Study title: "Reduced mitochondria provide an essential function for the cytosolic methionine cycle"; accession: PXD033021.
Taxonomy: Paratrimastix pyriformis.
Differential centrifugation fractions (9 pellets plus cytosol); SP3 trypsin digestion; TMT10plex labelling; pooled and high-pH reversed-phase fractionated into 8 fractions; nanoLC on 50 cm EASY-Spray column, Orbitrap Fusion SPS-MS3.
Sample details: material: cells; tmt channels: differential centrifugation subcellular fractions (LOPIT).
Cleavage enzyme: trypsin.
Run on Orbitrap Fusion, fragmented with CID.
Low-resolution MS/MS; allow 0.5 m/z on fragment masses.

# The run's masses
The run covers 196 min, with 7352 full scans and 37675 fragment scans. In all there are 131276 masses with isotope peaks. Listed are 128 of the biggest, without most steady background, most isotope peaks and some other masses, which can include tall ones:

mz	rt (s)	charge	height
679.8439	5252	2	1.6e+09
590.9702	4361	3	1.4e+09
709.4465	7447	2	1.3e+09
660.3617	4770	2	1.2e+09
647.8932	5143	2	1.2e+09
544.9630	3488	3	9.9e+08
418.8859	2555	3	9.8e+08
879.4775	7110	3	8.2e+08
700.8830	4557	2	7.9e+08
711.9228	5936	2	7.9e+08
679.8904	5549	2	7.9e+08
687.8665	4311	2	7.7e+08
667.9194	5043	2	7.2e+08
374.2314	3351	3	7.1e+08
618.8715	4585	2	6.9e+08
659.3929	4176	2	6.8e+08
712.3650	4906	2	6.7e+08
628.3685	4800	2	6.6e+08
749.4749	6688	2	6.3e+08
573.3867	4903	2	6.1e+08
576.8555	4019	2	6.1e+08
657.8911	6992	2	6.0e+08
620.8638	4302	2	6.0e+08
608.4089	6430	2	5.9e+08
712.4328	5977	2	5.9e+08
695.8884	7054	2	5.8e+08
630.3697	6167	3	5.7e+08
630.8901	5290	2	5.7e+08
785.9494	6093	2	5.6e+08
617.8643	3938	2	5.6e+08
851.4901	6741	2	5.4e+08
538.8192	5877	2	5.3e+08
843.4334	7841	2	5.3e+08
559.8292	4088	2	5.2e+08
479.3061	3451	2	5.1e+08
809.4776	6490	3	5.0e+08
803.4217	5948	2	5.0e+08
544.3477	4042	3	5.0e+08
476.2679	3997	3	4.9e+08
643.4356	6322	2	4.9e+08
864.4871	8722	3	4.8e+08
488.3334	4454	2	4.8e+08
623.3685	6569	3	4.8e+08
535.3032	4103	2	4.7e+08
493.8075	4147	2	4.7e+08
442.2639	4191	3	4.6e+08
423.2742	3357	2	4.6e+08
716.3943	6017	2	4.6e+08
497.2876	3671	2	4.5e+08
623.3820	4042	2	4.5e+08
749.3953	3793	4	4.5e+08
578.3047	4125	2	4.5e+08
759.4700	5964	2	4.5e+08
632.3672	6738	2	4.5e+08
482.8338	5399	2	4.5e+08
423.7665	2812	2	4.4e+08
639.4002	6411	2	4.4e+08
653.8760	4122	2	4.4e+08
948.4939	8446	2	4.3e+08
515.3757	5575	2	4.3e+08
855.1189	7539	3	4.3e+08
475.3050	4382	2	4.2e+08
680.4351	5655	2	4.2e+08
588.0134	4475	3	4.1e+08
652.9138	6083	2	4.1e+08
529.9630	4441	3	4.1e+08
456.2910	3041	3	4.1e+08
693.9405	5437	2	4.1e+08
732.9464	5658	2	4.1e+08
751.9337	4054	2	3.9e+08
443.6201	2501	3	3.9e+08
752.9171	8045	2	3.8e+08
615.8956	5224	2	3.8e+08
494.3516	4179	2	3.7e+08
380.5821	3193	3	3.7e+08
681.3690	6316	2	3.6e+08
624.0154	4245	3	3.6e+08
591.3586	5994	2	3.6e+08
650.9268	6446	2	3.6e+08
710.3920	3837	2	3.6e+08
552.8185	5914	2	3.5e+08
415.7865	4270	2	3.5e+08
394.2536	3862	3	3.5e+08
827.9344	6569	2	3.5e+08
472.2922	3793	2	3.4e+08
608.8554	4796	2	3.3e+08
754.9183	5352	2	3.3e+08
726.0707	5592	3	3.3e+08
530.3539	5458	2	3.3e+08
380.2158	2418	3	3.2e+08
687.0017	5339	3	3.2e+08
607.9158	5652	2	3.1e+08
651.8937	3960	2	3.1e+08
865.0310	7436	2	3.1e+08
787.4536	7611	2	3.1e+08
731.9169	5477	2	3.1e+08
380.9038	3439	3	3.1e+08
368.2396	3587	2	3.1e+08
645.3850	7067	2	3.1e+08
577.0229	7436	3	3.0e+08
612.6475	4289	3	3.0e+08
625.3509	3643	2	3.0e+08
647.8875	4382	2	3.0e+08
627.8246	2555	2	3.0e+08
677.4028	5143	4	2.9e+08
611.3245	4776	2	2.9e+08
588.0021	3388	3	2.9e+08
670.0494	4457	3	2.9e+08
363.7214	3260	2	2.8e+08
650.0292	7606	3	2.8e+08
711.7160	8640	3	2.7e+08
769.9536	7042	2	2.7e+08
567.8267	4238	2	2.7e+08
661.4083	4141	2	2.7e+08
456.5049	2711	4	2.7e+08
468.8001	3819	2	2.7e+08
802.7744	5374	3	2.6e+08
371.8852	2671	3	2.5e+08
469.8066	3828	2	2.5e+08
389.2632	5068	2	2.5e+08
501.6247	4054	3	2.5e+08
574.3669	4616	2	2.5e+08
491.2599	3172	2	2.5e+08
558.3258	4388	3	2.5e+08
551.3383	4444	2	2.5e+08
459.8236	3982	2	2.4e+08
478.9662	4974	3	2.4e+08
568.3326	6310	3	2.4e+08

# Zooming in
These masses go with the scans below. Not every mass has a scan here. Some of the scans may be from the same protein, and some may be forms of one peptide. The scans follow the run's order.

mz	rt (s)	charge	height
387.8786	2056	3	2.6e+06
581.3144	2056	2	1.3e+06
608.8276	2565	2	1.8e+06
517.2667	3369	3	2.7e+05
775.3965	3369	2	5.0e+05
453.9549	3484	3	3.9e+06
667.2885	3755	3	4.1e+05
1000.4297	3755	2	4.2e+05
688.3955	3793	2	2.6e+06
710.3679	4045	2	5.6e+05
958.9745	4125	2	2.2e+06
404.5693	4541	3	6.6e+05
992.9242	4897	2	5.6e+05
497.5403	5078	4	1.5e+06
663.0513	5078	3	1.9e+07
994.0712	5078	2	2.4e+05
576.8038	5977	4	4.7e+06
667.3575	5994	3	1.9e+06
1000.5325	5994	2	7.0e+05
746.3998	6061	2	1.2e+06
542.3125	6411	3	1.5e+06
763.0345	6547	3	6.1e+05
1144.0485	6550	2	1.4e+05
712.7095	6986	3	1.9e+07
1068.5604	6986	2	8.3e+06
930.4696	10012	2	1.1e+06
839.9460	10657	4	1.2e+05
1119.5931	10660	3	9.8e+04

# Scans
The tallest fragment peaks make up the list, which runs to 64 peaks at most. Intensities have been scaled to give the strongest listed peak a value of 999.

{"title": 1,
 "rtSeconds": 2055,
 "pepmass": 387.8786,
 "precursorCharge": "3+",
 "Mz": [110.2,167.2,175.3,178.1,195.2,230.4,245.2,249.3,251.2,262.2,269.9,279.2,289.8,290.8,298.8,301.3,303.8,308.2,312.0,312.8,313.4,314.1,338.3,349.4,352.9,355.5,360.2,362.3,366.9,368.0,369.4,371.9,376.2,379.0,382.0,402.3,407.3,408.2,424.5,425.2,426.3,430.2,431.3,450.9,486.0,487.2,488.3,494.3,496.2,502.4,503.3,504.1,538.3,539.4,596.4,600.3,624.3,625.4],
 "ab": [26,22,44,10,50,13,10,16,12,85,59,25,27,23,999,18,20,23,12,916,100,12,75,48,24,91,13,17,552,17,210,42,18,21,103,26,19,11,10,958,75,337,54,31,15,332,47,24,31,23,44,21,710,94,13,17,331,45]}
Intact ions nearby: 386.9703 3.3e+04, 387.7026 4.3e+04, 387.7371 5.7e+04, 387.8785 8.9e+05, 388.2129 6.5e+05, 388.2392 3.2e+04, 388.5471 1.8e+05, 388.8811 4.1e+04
Top hit: [TMT6plex]-AEGHIYSR
Confidence in the match: 0.99
Runners-up: none found
From: Methionine gamma-lyase (PAPYR_5066, A0ABQ8UQM8)
Annotated peaks: 110.2 [immonium H] | 175.3 [y1] | 262.2 [y2] | 269.9 [y4^2+] | 312.8 [b4^2+] | 338.3 [y5^2+] | 366.9 [y6^2+] | 369.4 [b5^2+] | 382.0 [prec-H2O^3+] | 402.3 [a2] | 425.2 [y3] | 426.3 [y3 M+1] | 430.2 [b2] | 450.9 [b6^2+] | 487.2 [b3] | 488.3 [b3 M+1] | 494.3 [b7^2+] | 538.3 [y4] | 539.4 [y4 M+1] | 624.3 [b4] | 625.4 [b4 M+1]

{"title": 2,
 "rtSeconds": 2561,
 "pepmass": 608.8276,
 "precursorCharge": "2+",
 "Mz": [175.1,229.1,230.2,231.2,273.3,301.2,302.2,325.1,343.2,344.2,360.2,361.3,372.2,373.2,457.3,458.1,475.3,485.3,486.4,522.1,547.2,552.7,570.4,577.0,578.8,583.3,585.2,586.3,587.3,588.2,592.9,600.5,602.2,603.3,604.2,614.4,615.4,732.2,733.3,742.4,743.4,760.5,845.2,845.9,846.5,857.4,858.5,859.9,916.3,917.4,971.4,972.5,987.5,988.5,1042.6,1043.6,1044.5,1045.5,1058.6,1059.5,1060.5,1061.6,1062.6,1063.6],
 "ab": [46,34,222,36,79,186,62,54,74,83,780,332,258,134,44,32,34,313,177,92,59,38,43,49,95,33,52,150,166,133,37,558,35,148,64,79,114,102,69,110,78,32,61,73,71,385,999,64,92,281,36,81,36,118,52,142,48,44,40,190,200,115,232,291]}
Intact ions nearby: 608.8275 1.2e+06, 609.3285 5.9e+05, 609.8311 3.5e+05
Top hit: [TMT6plex]-AALEQDNAR
Confidence in the match: 0.99
Runners-up: none found
From: Charged multivesicular body protein 4b (PAPYR_754, A0ABQ8UWB9)
Annotated peaks: 175.1 [y1] | 273.3 [a1] | 301.2 [b1] | 343.2 [y3-NH3] | 344.2 [a2] | 360.2 [y3] | 372.2 [b2] | 475.3 [y4] | 485.3 [b3] | 585.2 [y5-H2O] | 586.3 [y5-NH3] | 603.3 [y5] | 604.2 [y5 M+1] | 614.4 [b4] | 732.2 [y6] | 742.4 [b5] | 857.4 [b6] | 916.3 [y8] | 971.4 [b7] | 1042.6 [b8]

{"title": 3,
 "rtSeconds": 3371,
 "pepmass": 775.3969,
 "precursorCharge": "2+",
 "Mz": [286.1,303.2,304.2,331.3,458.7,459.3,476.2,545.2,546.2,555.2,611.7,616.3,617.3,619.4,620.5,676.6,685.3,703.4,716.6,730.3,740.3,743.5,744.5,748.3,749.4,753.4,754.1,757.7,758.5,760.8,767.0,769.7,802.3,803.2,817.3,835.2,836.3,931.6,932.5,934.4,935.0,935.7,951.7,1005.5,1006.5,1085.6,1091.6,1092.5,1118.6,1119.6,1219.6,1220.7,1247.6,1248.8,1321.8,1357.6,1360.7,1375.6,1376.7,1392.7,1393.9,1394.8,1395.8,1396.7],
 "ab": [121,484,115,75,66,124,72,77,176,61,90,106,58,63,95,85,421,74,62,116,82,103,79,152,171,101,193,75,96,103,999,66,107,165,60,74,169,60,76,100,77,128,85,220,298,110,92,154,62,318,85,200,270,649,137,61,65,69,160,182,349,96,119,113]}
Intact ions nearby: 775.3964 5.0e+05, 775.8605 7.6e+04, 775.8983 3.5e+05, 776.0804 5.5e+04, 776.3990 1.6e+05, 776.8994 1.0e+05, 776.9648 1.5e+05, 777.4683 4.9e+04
Top hit: [TMT6plex]-TQC[Carbamidomethyl]ESVALEQR
Confidence in the match: 0.99
Runners-up: none found
From: Uncharacterized protein (PAPYR_3701, A0ABQ8USG5)
Annotated peaks: 286.1 [y2-NH3] | 303.2 [y2 or a1] | 331.3 [b1] | 459.3 [b2] | 546.2 [y9^2+] | 616.3 [y5] | 619.4 [b3] | 730.3 [b4-H2O] | 748.3 [b4] | 817.3 [b5-H2O] | 931.6 [y8] | 934.4 [b6] | 1005.5 [b7] | 1091.6 [y9] | 1118.6 [b8] | 1219.6 [y10] | 1247.6 [b9] | 1357.6 [b10-H2O] | 1375.6 [b10]

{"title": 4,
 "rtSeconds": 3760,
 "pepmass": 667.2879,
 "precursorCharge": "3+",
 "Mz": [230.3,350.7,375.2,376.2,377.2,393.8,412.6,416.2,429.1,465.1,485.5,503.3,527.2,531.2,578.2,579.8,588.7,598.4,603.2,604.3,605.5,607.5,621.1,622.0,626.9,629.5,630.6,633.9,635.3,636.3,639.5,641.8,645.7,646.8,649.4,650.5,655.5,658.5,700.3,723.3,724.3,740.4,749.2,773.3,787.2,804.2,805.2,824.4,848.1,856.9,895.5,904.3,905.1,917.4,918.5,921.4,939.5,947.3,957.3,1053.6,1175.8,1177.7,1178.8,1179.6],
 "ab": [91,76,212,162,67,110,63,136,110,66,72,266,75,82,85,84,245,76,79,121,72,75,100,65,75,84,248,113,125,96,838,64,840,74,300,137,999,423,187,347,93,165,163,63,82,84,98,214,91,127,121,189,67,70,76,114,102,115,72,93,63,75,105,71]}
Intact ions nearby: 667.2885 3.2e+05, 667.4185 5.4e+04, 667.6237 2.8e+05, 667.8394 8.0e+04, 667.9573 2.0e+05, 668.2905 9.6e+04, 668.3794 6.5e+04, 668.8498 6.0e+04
Top hit: [TMT6plex]-C[Carbamidomethyl]YM[Oxidation]SC[Carbamidomethyl]NDTGYQSIR
Confidence in the match: 0.99
Runners-up: none found
From: dihydropyrimidine dehydrogenase (NADP(+)) (PAPYR_7651, A0ABQ8UI72)
Annotated peaks: 350.7 [b3^2+] | 375.2 [y3] | 412.6 [y7^2+] | 503.3 [y4] | 527.2 [y9^2+] | 531.2 [b6^2+] | 579.8 [b7-H2O^2+] | 588.7 [b7^2+] | 598.4 [y10-H2O^2+] | 607.5 [y10^2+] | 639.5 [b8^2+] | 641.8 [y11-H2O^2+] | 658.5 [b9-H2O^2+] | 700.3 [b3] | 723.3 [y6] | 740.4 [b10-H2O^2+] | 749.2 [b10^2+] | 787.2 [b4] | 824.4 [y7] | 856.9 [b12^2+] | 904.3 [b13-H2O^2+] | 921.4 [y8-H2O] | 939.5 [y8] | 947.3 [b5] | 1053.6 [y9]

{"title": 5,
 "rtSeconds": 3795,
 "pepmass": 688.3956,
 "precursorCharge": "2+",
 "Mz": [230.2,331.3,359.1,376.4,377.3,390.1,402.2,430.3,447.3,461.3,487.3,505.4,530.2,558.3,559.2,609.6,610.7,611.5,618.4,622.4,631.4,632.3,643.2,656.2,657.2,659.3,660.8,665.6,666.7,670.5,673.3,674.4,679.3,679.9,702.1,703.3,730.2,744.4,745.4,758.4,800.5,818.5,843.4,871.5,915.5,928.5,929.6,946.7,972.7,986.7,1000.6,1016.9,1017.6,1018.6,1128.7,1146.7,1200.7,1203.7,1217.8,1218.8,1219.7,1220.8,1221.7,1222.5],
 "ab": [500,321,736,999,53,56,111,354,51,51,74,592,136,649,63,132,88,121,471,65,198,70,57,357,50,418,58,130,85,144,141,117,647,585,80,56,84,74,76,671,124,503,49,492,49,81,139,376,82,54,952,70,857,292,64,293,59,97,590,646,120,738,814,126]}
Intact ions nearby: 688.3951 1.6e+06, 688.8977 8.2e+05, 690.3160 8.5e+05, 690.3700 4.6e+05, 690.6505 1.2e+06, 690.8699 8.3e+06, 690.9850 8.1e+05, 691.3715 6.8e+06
Top hit: [TMT6plex]-EAQEALEK[TMT6plex]
Confidence in the match: 0.80
Runners-up: none found
From: Charged multivesicular body protein 4b (PAPYR_754, A0ABQ8UWB9), if the peptide is right
Annotated peaks: 331.3 [a1] | 359.1 [b1] | 376.4 [y1] | 377.3 [y1 M+1] | 402.2 [a2] | 430.3 [b2] | 487.3 [y2-H2O] | 505.4 [y2] | 530.2 [a3] | 558.3 [b3] | 559.2 [b3 M+1] | 618.4 [y3] | 679.3 [prec-H2O^2+] | 758.4 [b5] | 800.5 [y5-H2O] | 818.5 [y5] | 871.5 [b6] | 928.5 [y6-H2O] | 946.7 [y6] | 1000.6 [b7] | 1017.6 [y7] | 1018.6 [y7 M+1]

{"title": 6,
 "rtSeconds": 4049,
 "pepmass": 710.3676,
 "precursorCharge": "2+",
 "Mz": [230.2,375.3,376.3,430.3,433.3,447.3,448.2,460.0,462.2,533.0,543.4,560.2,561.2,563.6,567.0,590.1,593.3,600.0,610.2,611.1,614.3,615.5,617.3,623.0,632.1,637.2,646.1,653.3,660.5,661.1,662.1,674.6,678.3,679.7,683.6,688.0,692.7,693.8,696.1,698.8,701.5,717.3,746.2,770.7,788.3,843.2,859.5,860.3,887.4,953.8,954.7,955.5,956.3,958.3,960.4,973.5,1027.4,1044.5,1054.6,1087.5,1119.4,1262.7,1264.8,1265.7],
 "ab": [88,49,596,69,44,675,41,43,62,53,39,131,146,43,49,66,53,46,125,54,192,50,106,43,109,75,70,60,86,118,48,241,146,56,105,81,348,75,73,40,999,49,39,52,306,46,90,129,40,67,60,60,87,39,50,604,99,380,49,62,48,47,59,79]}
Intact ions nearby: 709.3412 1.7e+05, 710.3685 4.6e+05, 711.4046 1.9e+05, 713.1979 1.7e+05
Top hit: [Acetyl]-GSTGDTANNLAK[TMT6plex]
Confidence in the match: 0.99
Runners-up: none found
From: Centrosomal protein of 44 kDa (PAPYR_3134, A0ABQ8US17)
Annotated peaks: 376.3 [y1] | 447.3 [y2] | 448.2 [y2 M+1] | 460.0 [b5] | 560.2 [y3] | 561.2 [b6] | 567.0 [y9^2+] | 614.3 [b7-H2O] | 617.3 [y10^2+] | 632.1 [b7] | 661.1 [y11^2+] | 674.6 [y4] | 701.5 [prec-H2O^2+] | 746.2 [b8] | 788.3 [y5] | 843.2 [b9-NH3] | 859.5 [y6] | 860.3 [b9] | 955.5 [b10-H2O] | 956.3 [b10-NH3] | 973.5 [b10] | 1027.4 [b11-NH3] | 1044.5 [b11]

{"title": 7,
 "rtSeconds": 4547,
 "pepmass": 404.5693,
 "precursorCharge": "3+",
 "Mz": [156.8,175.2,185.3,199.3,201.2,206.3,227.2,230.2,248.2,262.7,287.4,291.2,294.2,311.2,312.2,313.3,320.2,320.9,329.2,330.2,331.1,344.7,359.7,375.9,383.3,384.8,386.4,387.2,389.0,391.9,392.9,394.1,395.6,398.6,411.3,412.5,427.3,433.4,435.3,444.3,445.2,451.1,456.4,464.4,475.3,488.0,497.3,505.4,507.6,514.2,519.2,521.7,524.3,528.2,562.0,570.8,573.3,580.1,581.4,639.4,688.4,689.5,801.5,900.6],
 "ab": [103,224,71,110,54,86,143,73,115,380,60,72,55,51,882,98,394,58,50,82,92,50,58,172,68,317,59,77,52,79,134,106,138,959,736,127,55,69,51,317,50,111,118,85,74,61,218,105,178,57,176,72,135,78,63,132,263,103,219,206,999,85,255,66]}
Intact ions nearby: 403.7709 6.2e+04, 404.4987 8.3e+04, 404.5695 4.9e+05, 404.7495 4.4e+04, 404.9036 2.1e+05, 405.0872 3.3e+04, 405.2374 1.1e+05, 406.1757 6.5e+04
Top hit: [TMT6plex]-TLEDLVHR
Confidence in the match: 0.99
Runners-up: none found
From: Centrosomal protein of 44 kDa (PAPYR_3134, A0ABQ8US17)
Annotated peaks: 156.8 [y2^2+] | 175.2 [y1] | 206.3 [y3^2+] | 262.7 [y4^2+] | 294.2 [y2-H2O] | 311.2 [y5-H2O^2+] | 312.2 [y2] | 320.2 [y5^2+] | 331.1 [b1] | 344.7 [b4^2+] | 375.9 [y6-H2O^2+] | 384.8 [y6^2+] | 398.6 [prec-H2O^3+] | 411.3 [y3] | 444.3 [b2] | 445.2 [b2 M+1] | 451.1 [b6^2+] | 519.2 [b7^2+] | 524.3 [y4] | 573.3 [b3] | 639.4 [y5] | 688.4 [b4] | 689.5 [b4 M+1] | 801.5 [b5] | 900.6 [b6]

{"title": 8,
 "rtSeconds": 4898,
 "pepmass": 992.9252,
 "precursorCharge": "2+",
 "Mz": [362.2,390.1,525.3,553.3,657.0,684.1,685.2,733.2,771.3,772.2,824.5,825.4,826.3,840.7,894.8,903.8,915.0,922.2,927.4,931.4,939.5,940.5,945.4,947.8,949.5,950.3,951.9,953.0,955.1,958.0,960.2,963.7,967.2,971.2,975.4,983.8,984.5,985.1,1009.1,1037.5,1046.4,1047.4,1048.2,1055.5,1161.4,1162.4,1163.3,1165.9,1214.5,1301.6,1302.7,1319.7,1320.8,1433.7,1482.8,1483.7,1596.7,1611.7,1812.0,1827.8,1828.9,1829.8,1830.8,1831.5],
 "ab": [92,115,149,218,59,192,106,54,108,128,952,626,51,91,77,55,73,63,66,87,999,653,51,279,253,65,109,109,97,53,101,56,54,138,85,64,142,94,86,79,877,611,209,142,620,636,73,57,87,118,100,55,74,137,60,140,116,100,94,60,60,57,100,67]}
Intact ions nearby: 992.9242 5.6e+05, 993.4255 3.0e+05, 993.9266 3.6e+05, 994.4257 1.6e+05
Top hit: [TMT6plex]-C[Carbamidomethyl]YMSC[Carbamidomethyl]N[Deamidated]DTGYQSIR
Confidence in the match: 0.99
Runners-up: none found
From: dihydropyrimidine dehydrogenase (NADP(+)) (PAPYR_7651, A0ABQ8UI72)
Annotated peaks: 362.2 [a1] | 390.1 [b1] | 525.3 [a2] | 553.3 [b2] | 771.3 [b4] | 824.5 [y7] | 825.4 [y7 M+1] | 931.4 [b5] | 939.5 [y8] | 940.5 [y8 M+1] | 983.8 [prec-H2O^2+] | 1037.5 [y9-NH3] | 1046.4 [b6] | 1047.4 [b6 M+1] | 1161.4 [b7] | 1214.5 [y10] | 1301.6 [y11] | 1302.7 [y11 M+1]

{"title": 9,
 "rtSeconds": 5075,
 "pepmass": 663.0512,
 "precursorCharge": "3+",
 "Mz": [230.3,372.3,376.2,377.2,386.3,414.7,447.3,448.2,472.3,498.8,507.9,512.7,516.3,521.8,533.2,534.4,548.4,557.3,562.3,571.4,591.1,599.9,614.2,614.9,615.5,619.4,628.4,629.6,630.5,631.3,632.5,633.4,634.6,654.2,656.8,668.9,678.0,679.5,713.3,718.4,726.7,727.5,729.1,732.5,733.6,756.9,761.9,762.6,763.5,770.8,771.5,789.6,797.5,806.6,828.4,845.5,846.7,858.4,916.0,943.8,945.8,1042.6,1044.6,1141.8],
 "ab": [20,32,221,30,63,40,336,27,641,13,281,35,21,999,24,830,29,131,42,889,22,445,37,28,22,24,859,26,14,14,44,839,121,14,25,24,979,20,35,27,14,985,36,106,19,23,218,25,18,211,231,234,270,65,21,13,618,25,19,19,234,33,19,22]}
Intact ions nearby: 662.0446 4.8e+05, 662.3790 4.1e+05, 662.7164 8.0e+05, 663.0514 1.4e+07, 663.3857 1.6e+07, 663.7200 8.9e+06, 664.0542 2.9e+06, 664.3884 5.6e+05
Top hit: [TMT6plex]-YIAGHGDVVGGVVSAK[TMT6plex]
Confidence in the match: 0.99
Runners-up: none found
From: Methionine gamma-lyase (PAPYR_5066, A0ABQ8UQM8)
Annotated peaks: 376.2 [y1] | 377.2 [y1 M+1] | 447.3 [y2] | 448.2 [y2 M+1] | 472.3 [b7^2+] | 521.8 [b8^2+] | 534.4 [y3] | 571.4 [b9^2+] | 599.9 [b10^2+] | 615.5 [y4-H2O] | 628.4 [b11^2+] | 633.4 [y4] | 727.5 [b13^2+] | 732.5 [y5] | 733.6 [y5 M+1] | 761.9 [b14-H2O^2+] | 770.8 [b14^2+] | 789.6 [y6] | 797.5 [b15-H2O^2+] | 806.6 [b15^2+] | 846.7 [y7] | 945.8 [y8] | 1042.6 [b8]

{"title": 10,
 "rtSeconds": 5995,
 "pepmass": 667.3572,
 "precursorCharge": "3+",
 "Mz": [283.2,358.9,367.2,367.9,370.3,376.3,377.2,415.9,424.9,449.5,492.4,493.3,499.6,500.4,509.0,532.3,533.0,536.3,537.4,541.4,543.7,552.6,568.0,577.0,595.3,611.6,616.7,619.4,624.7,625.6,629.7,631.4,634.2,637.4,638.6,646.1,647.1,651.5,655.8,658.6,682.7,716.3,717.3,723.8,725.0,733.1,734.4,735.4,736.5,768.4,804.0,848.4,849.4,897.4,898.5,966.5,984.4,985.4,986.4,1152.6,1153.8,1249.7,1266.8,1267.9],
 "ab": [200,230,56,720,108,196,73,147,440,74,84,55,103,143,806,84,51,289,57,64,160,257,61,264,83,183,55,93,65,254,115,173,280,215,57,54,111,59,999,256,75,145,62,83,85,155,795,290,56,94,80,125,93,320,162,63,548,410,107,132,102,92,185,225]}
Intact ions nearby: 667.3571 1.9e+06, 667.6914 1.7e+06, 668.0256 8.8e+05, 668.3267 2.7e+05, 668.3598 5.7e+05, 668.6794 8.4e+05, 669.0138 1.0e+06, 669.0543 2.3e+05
Top hit: [TMT6plex]-YVYLESPANPTC[Carbamidomethyl]K[TMT6plex]
Confidence in the match: 0.99
Runners-up: none found
From: Methionine gamma-lyase (PAPYR_5066, A0ABQ8UQM8)
Annotated peaks: 367.9 [y4^2+] | 376.3 [y1] | 424.9 [y5^2+] | 492.4 [b2] | 509.0 [y7^2+] | 532.3 [b7-H2O^2+] | 536.3 [y2] | 537.4 [y2 M+1] | 541.4 [b7^2+] | 552.6 [y8^2+] | 568.0 [b8-H2O^2+] | 577.0 [b8^2+] | 616.7 [y9^2+] | 619.4 [y3-H2O] | 634.2 [b9^2+] | 637.4 [y3] | 682.7 [b10^2+] | 733.1 [b11^2+] | 734.4 [y4] | 735.4 [y4 M+1] | 768.4 [b4] | 848.4 [y5] | 897.4 [b5] | 898.5 [b5 M+1] | 966.5 [b6-H2O] | 984.4 [b6] | 985.4 [b6 M+1] | 1152.6 [b8] | 1153.8 [b8 M+1] | 1266.8 [b9]

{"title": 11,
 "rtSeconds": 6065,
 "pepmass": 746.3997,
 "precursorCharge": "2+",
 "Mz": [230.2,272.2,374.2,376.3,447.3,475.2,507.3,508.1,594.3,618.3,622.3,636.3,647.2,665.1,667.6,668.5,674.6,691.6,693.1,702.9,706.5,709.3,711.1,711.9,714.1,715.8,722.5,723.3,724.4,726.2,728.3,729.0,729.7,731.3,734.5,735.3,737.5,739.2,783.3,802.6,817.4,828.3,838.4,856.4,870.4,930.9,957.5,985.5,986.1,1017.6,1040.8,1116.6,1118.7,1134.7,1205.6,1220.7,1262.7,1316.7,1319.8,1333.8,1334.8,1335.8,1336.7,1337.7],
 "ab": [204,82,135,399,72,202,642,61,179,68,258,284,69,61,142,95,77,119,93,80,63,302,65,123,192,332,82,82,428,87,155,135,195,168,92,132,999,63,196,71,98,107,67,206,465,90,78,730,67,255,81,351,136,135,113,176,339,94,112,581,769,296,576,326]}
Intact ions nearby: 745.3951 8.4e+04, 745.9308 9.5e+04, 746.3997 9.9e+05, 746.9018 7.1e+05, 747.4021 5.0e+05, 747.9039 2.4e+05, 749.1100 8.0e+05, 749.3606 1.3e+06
Top hit: [TMT6plex]-GSTFSFEMK[TMT6plex]
Confidence in the match: 0.99
Runners-up: none found
From: Methionine gamma-lyase (PAPYR_5066, A0ABQ8UQM8)
Annotated peaks: 374.2 [b2] | 376.3 [y1] | 447.3 [a3] | 475.2 [b3] | 507.3 [y2] | 508.1 [y2 M+1] | 594.3 [y8-H2O^2+ or a4] | 618.3 [y3-H2O] | 622.3 [b4] | 636.3 [y3] | 709.3 [b5] | 737.5 [prec-H2O^2+] | 783.3 [y4] | 838.4 [b6-H2O] | 856.4 [b6] | 870.4 [y5] | 957.5 [a7] | 985.5 [b7] | 1017.6 [y6] | 1116.6 [b8] | 1118.7 [y7] | 1205.6 [y8]

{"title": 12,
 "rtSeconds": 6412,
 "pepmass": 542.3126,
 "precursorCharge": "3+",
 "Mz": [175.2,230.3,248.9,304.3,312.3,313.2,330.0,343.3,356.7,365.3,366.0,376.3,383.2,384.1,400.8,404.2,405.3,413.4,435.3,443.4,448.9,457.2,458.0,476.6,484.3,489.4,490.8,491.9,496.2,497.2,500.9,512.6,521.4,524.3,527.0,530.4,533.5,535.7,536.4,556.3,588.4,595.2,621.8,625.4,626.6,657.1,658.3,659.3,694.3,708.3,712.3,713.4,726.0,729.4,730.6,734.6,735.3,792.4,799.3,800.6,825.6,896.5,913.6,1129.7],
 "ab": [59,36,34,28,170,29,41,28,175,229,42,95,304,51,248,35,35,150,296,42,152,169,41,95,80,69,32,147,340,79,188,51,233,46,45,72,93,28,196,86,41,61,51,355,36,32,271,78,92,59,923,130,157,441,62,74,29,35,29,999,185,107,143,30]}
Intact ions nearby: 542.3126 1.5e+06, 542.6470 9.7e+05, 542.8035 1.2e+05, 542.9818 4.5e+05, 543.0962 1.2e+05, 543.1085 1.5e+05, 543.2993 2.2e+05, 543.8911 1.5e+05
Top hit: [TMT6plex]-ISDIAAISEIAHR
Confidence in the match: 0.99
Runners-up: none found
From: Methionine gamma-lyase (PAPYR_5066, A0ABQ8UQM8)
Annotated peaks: 175.2 [y1] | 248.9 [y4^2+] | 312.3 [y2] | 343.3 [b1] | 356.7 [y6^2+] | 365.3 [y3-H2O or b5^2+] | 383.2 [y3] | 384.1 [y3 M+1] | 400.8 [b6^2+] | 413.4 [y7^2+] | 448.9 [y8^2+] | 457.2 [b7^2+] | 484.3 [y9^2+] | 491.9 [b8-H2O^2+] | 496.2 [y4] | 497.2 [y4 M+1] | 500.9 [b8^2+] | 536.4 [prec-H2O^3+] | 556.3 [b9-H2O^2+] | 621.8 [b10^2+] | 625.4 [y5] | 626.6 [y5 M+1] | 658.3 [b4] | 659.3 [b4 M+1] | 712.3 [y6] | 713.4 [y6 M+1] | 726.0 [b12^2+] | 729.4 [b5] | 800.6 [b6] | 825.6 [y7] | 896.5 [y8] | 913.6 [b7] | 1129.7 [b9]

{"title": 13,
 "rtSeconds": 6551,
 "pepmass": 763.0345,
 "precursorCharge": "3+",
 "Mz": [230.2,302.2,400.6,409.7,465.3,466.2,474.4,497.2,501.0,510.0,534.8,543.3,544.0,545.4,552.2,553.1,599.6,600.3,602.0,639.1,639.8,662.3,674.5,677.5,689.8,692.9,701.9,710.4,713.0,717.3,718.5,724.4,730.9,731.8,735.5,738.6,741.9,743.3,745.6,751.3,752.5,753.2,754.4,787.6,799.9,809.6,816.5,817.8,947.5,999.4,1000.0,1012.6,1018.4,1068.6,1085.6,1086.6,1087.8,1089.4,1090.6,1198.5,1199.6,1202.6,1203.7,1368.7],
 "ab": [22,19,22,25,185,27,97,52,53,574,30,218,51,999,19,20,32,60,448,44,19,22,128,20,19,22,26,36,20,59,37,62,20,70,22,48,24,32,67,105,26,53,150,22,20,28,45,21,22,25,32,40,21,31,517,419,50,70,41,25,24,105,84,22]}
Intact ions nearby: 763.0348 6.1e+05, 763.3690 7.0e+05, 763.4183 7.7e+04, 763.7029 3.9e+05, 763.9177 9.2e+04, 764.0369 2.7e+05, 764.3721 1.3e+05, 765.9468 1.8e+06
Top hit: [TMT6plex]-QC[Carbamidomethyl]QATEAALPDSFSFETR
Confidence in the match: 0.90
Runners-up: none found
From: Methionine gamma-lyase (PAPYR_5066, A0ABQ8UQM8)
Annotated peaks: 465.3 [b6-H2O^2+] | 474.4 [b6^2+] | 510.0 [b7^2+] | 543.3 [y9^2+] | 545.4 [b8^2+] | 552.2 [y4] | 602.0 [b9^2+] | 717.3 [b4] | 735.5 [y13^2+] | 751.3 [b12^2+] | 947.5 [b6] | 1018.4 [b7] | 1085.6 [y9] | 1086.6 [y9 M+1] | 1089.4 [b8] | 1090.6 [b8 M+1] | 1198.5 [y10] | 1202.6 [b9] | 1203.7 [b9 M+1]

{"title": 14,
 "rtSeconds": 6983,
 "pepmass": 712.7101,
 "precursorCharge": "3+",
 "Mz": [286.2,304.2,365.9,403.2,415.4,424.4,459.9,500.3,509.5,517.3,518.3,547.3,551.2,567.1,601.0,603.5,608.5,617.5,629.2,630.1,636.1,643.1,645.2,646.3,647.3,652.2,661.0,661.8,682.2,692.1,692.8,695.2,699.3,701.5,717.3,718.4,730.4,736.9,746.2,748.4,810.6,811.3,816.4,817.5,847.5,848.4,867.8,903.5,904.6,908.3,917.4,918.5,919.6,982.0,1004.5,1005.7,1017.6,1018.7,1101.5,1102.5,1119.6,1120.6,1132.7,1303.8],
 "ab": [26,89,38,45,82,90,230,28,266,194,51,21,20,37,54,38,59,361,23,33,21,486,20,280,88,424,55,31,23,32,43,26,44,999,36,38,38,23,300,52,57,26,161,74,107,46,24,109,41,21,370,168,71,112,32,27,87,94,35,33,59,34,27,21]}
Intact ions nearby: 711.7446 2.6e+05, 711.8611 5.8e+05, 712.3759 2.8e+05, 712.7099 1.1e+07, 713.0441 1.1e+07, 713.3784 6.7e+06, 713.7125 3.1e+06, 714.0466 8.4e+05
Top hit: [TMT6plex]-FGINSVAVDTSVAENVER
Confidence in the match: 0.99
Runners-up: none found
From: Methionine gamma-lyase (PAPYR_5066, A0ABQ8UQM8)
Annotated peaks: 286.2 [y2-H2O] | 304.2 [y2] | 403.2 [y3] | 424.4 [b6^2+] | 459.9 [b7^2+] | 509.5 [b8^2+] | 517.3 [y4] | 518.3 [y4 M+1] | 547.3 [b3] | 617.5 [b10^2+] | 646.3 [y5] | 647.3 [y5 M+1] | 652.2 [b11-H2O^2+] | 661.0 [b11^2+] | 699.3 [y6-H2O] | 701.5 [b12-H2O^2+] | 717.3 [y6] | 730.4 [b5-H2O] | 736.9 [b13-H2O^2+] | 746.2 [b13^2+] | 748.4 [b5] | 810.6 [b14^2+] | 816.4 [y7] | 817.5 [y7 M+1] | 847.5 [b6] | 848.4 [b6 M+1] | 903.5 [y8] | 904.6 [y8 M+1] | 917.4 [b16^2+] | 982.0 [b17^2+] | 1004.5 [y9] | 1017.6 [b8] | 1101.5 [y10-H2O] | 1119.6 [y10] | 1120.6 [y10 M+1] | 1132.7 [b9]

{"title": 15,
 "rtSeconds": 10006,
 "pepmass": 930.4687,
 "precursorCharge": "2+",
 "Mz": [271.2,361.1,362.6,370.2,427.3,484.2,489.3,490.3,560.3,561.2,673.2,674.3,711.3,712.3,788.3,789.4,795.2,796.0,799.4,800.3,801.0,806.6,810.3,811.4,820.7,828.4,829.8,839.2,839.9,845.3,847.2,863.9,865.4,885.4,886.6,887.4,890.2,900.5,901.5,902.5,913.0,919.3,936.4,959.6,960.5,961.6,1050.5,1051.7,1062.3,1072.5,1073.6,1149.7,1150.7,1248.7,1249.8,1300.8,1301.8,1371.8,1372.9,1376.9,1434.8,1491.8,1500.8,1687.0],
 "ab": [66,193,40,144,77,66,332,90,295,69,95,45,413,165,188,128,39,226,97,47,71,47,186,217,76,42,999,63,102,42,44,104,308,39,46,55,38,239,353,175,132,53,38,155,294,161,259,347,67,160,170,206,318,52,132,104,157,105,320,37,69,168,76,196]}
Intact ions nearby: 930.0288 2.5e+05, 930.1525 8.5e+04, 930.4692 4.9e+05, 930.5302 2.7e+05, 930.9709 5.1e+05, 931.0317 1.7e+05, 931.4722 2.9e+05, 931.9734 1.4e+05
Top hit: unidentified

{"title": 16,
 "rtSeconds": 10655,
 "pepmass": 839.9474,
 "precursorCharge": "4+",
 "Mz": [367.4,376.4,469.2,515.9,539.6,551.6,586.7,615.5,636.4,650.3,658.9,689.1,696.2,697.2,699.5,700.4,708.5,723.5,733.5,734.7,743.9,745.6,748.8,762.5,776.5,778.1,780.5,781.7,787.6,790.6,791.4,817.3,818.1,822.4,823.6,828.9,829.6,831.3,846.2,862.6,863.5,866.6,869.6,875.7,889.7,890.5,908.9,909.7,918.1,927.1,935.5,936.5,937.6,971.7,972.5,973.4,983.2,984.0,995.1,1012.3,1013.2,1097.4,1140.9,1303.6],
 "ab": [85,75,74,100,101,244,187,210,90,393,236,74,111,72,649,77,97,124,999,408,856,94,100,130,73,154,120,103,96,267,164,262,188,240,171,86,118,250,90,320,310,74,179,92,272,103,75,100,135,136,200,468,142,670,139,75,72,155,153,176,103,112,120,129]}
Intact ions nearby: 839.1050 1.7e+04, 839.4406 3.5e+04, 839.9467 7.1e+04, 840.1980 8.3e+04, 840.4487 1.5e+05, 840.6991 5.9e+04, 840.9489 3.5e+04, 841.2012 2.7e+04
Top hit: [TMT6plex]-IMANIEEAAGSVAFGSGMGAVSAATTPFLK[TMT6plex]
Confidence in the match: 0.90
Runners-up: none found
From: Methionine gamma-lyase (PAPYR_5066, A0ABQ8UQM8)
Annotated peaks: 367.4 [y4^2+] | 376.4 [y1] | 636.4 [y3] | 733.5 [y4] | 734.7 [y4 M+1] | 743.9 [b13^2+] | 790.6 [y14^2+] | 846.2 [b15^2+] | 862.6 [y16^2+] | 889.7 [b16^2+] | 908.9 [b17-H2O^2+] | 918.1 [b17^2+] | 935.5 [y6] | 936.5 [y17^2+] | 971.7 [y18^2+] | 1012.3 [b19^2+ or y19-H2O^2+] | 1097.4 [b21^2+] | 1140.9 [b22^2+] | 1303.6 [b26-H2O^2+]

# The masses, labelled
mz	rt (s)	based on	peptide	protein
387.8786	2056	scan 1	[TMT6plex]-AEGHIYSR	Methionine gamma-lyase (A0ABQ8UQM8)
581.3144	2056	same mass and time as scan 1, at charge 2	[TMT6plex]-AEGHIYSR	Methionine gamma-lyase (A0ABQ8UQM8)
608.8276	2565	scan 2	[TMT6plex]-AALEQDNAR	Charged multivesicular body protein 4b (A0ABQ8UWB9)
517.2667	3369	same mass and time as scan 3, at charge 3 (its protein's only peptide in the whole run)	[TMT6plex]-TQC[Carbamidomethyl]ESVALEQR	Uncharacterized protein (A0ABQ8USG5) (rests on one peptide)
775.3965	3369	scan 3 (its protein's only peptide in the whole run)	[TMT6plex]-TQC[Carbamidomethyl]ESVALEQR	Uncharacterized protein (A0ABQ8USG5) (rests on one peptide)
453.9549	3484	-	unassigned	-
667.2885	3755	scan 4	[TMT6plex]-C[Carbamidomethyl]YM[Oxidation]SC[Carbamidomethyl]NDTGYQSIR	dihydropyrimidine dehydrogenase (NADP(+)) (A0ABQ8UI72)
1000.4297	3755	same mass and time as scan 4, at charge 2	[TMT6plex]-C[Carbamidomethyl]YM[Oxidation]SC[Carbamidomethyl]NDTGYQSIR	dihydropyrimidine dehydrogenase (NADP(+)) (A0ABQ8UI72)
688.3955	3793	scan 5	[TMT6plex]-EAQEALEK[TMT6plex] (uncertain)	Charged multivesicular body protein 4b (A0ABQ8UWB9), if the peptide is right
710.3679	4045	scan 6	[Acetyl]-GSTGDTANNLAK[TMT6plex]	Centrosomal protein of 44 kDa (A0ABQ8US17)
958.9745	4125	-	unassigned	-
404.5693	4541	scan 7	[TMT6plex]-TLEDLVHR	Centrosomal protein of 44 kDa (A0ABQ8US17)
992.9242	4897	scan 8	[TMT6plex]-C[Carbamidomethyl]YMSC[Carbamidomethyl]N[Deamidated]DTGYQSIR	dihydropyrimidine dehydrogenase (NADP(+)) (A0ABQ8UI72)
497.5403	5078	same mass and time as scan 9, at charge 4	[TMT6plex]-YIAGHGDVVGGVVSAK[TMT6plex]	Methionine gamma-lyase (A0ABQ8UQM8)
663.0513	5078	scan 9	[TMT6plex]-YIAGHGDVVGGVVSAK[TMT6plex]	Methionine gamma-lyase (A0ABQ8UQM8)
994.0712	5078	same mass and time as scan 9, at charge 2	[TMT6plex]-YIAGHGDVVGGVVSAK[TMT6plex]	Methionine gamma-lyase (A0ABQ8UQM8)
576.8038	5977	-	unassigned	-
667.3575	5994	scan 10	[TMT6plex]-YVYLESPANPTC[Carbamidomethyl]K[TMT6plex]	Methionine gamma-lyase (A0ABQ8UQM8)
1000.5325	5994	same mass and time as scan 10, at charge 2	[TMT6plex]-YVYLESPANPTC[Carbamidomethyl]K[TMT6plex]	Methionine gamma-lyase (A0ABQ8UQM8)
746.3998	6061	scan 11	[TMT6plex]-GSTFSFEMK[TMT6plex]	Methionine gamma-lyase (A0ABQ8UQM8)
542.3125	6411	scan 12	[TMT6plex]-ISDIAAISEIAHR	Methionine gamma-lyase (A0ABQ8UQM8)
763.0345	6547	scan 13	[TMT6plex]-QC[Carbamidomethyl]QATEAALPDSFSFETR	Methionine gamma-lyase (A0ABQ8UQM8)
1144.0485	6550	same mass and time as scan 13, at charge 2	[TMT6plex]-QC[Carbamidomethyl]QATEAALPDSFSFETR	Methionine gamma-lyase (A0ABQ8UQM8)
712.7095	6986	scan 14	[TMT6plex]-FGINSVAVDTSVAENVER	Methionine gamma-lyase (A0ABQ8UQM8)
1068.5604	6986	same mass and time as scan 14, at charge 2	[TMT6plex]-FGINSVAVDTSVAENVER	Methionine gamma-lyase (A0ABQ8UQM8)
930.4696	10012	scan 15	unassigned	-
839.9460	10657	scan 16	[TMT6plex]-IMANIEEAAGSVAFGSGMGAVSAATTPFLK[TMT6plex]	Methionine gamma-lyase (A0ABQ8UQM8)
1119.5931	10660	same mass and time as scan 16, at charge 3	[TMT6plex]-IMANIEEAAGSVAFGSGMGAVSAATTPFLK[TMT6plex]	Methionine gamma-lyase (A0ABQ8UQM8)

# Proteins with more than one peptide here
- Scans 1, 9, 10, 11, 12, 13, 14 and 16: 8 peptides of Methionine gamma-lyase (PAPYR_5066, A0ABQ8UQM8). These scans cover residues 47-64, 104-111, 123-152, 178-195, 205-230, 264-279 and 362-370 of its 450 residues.
- Scans 6 and 7: 2 peptides of Centrosomal protein of 44 kDa (PAPYR_3134, A0ABQ8US17). These scans cover residues 2-13 and 331-338 of its 662 residues.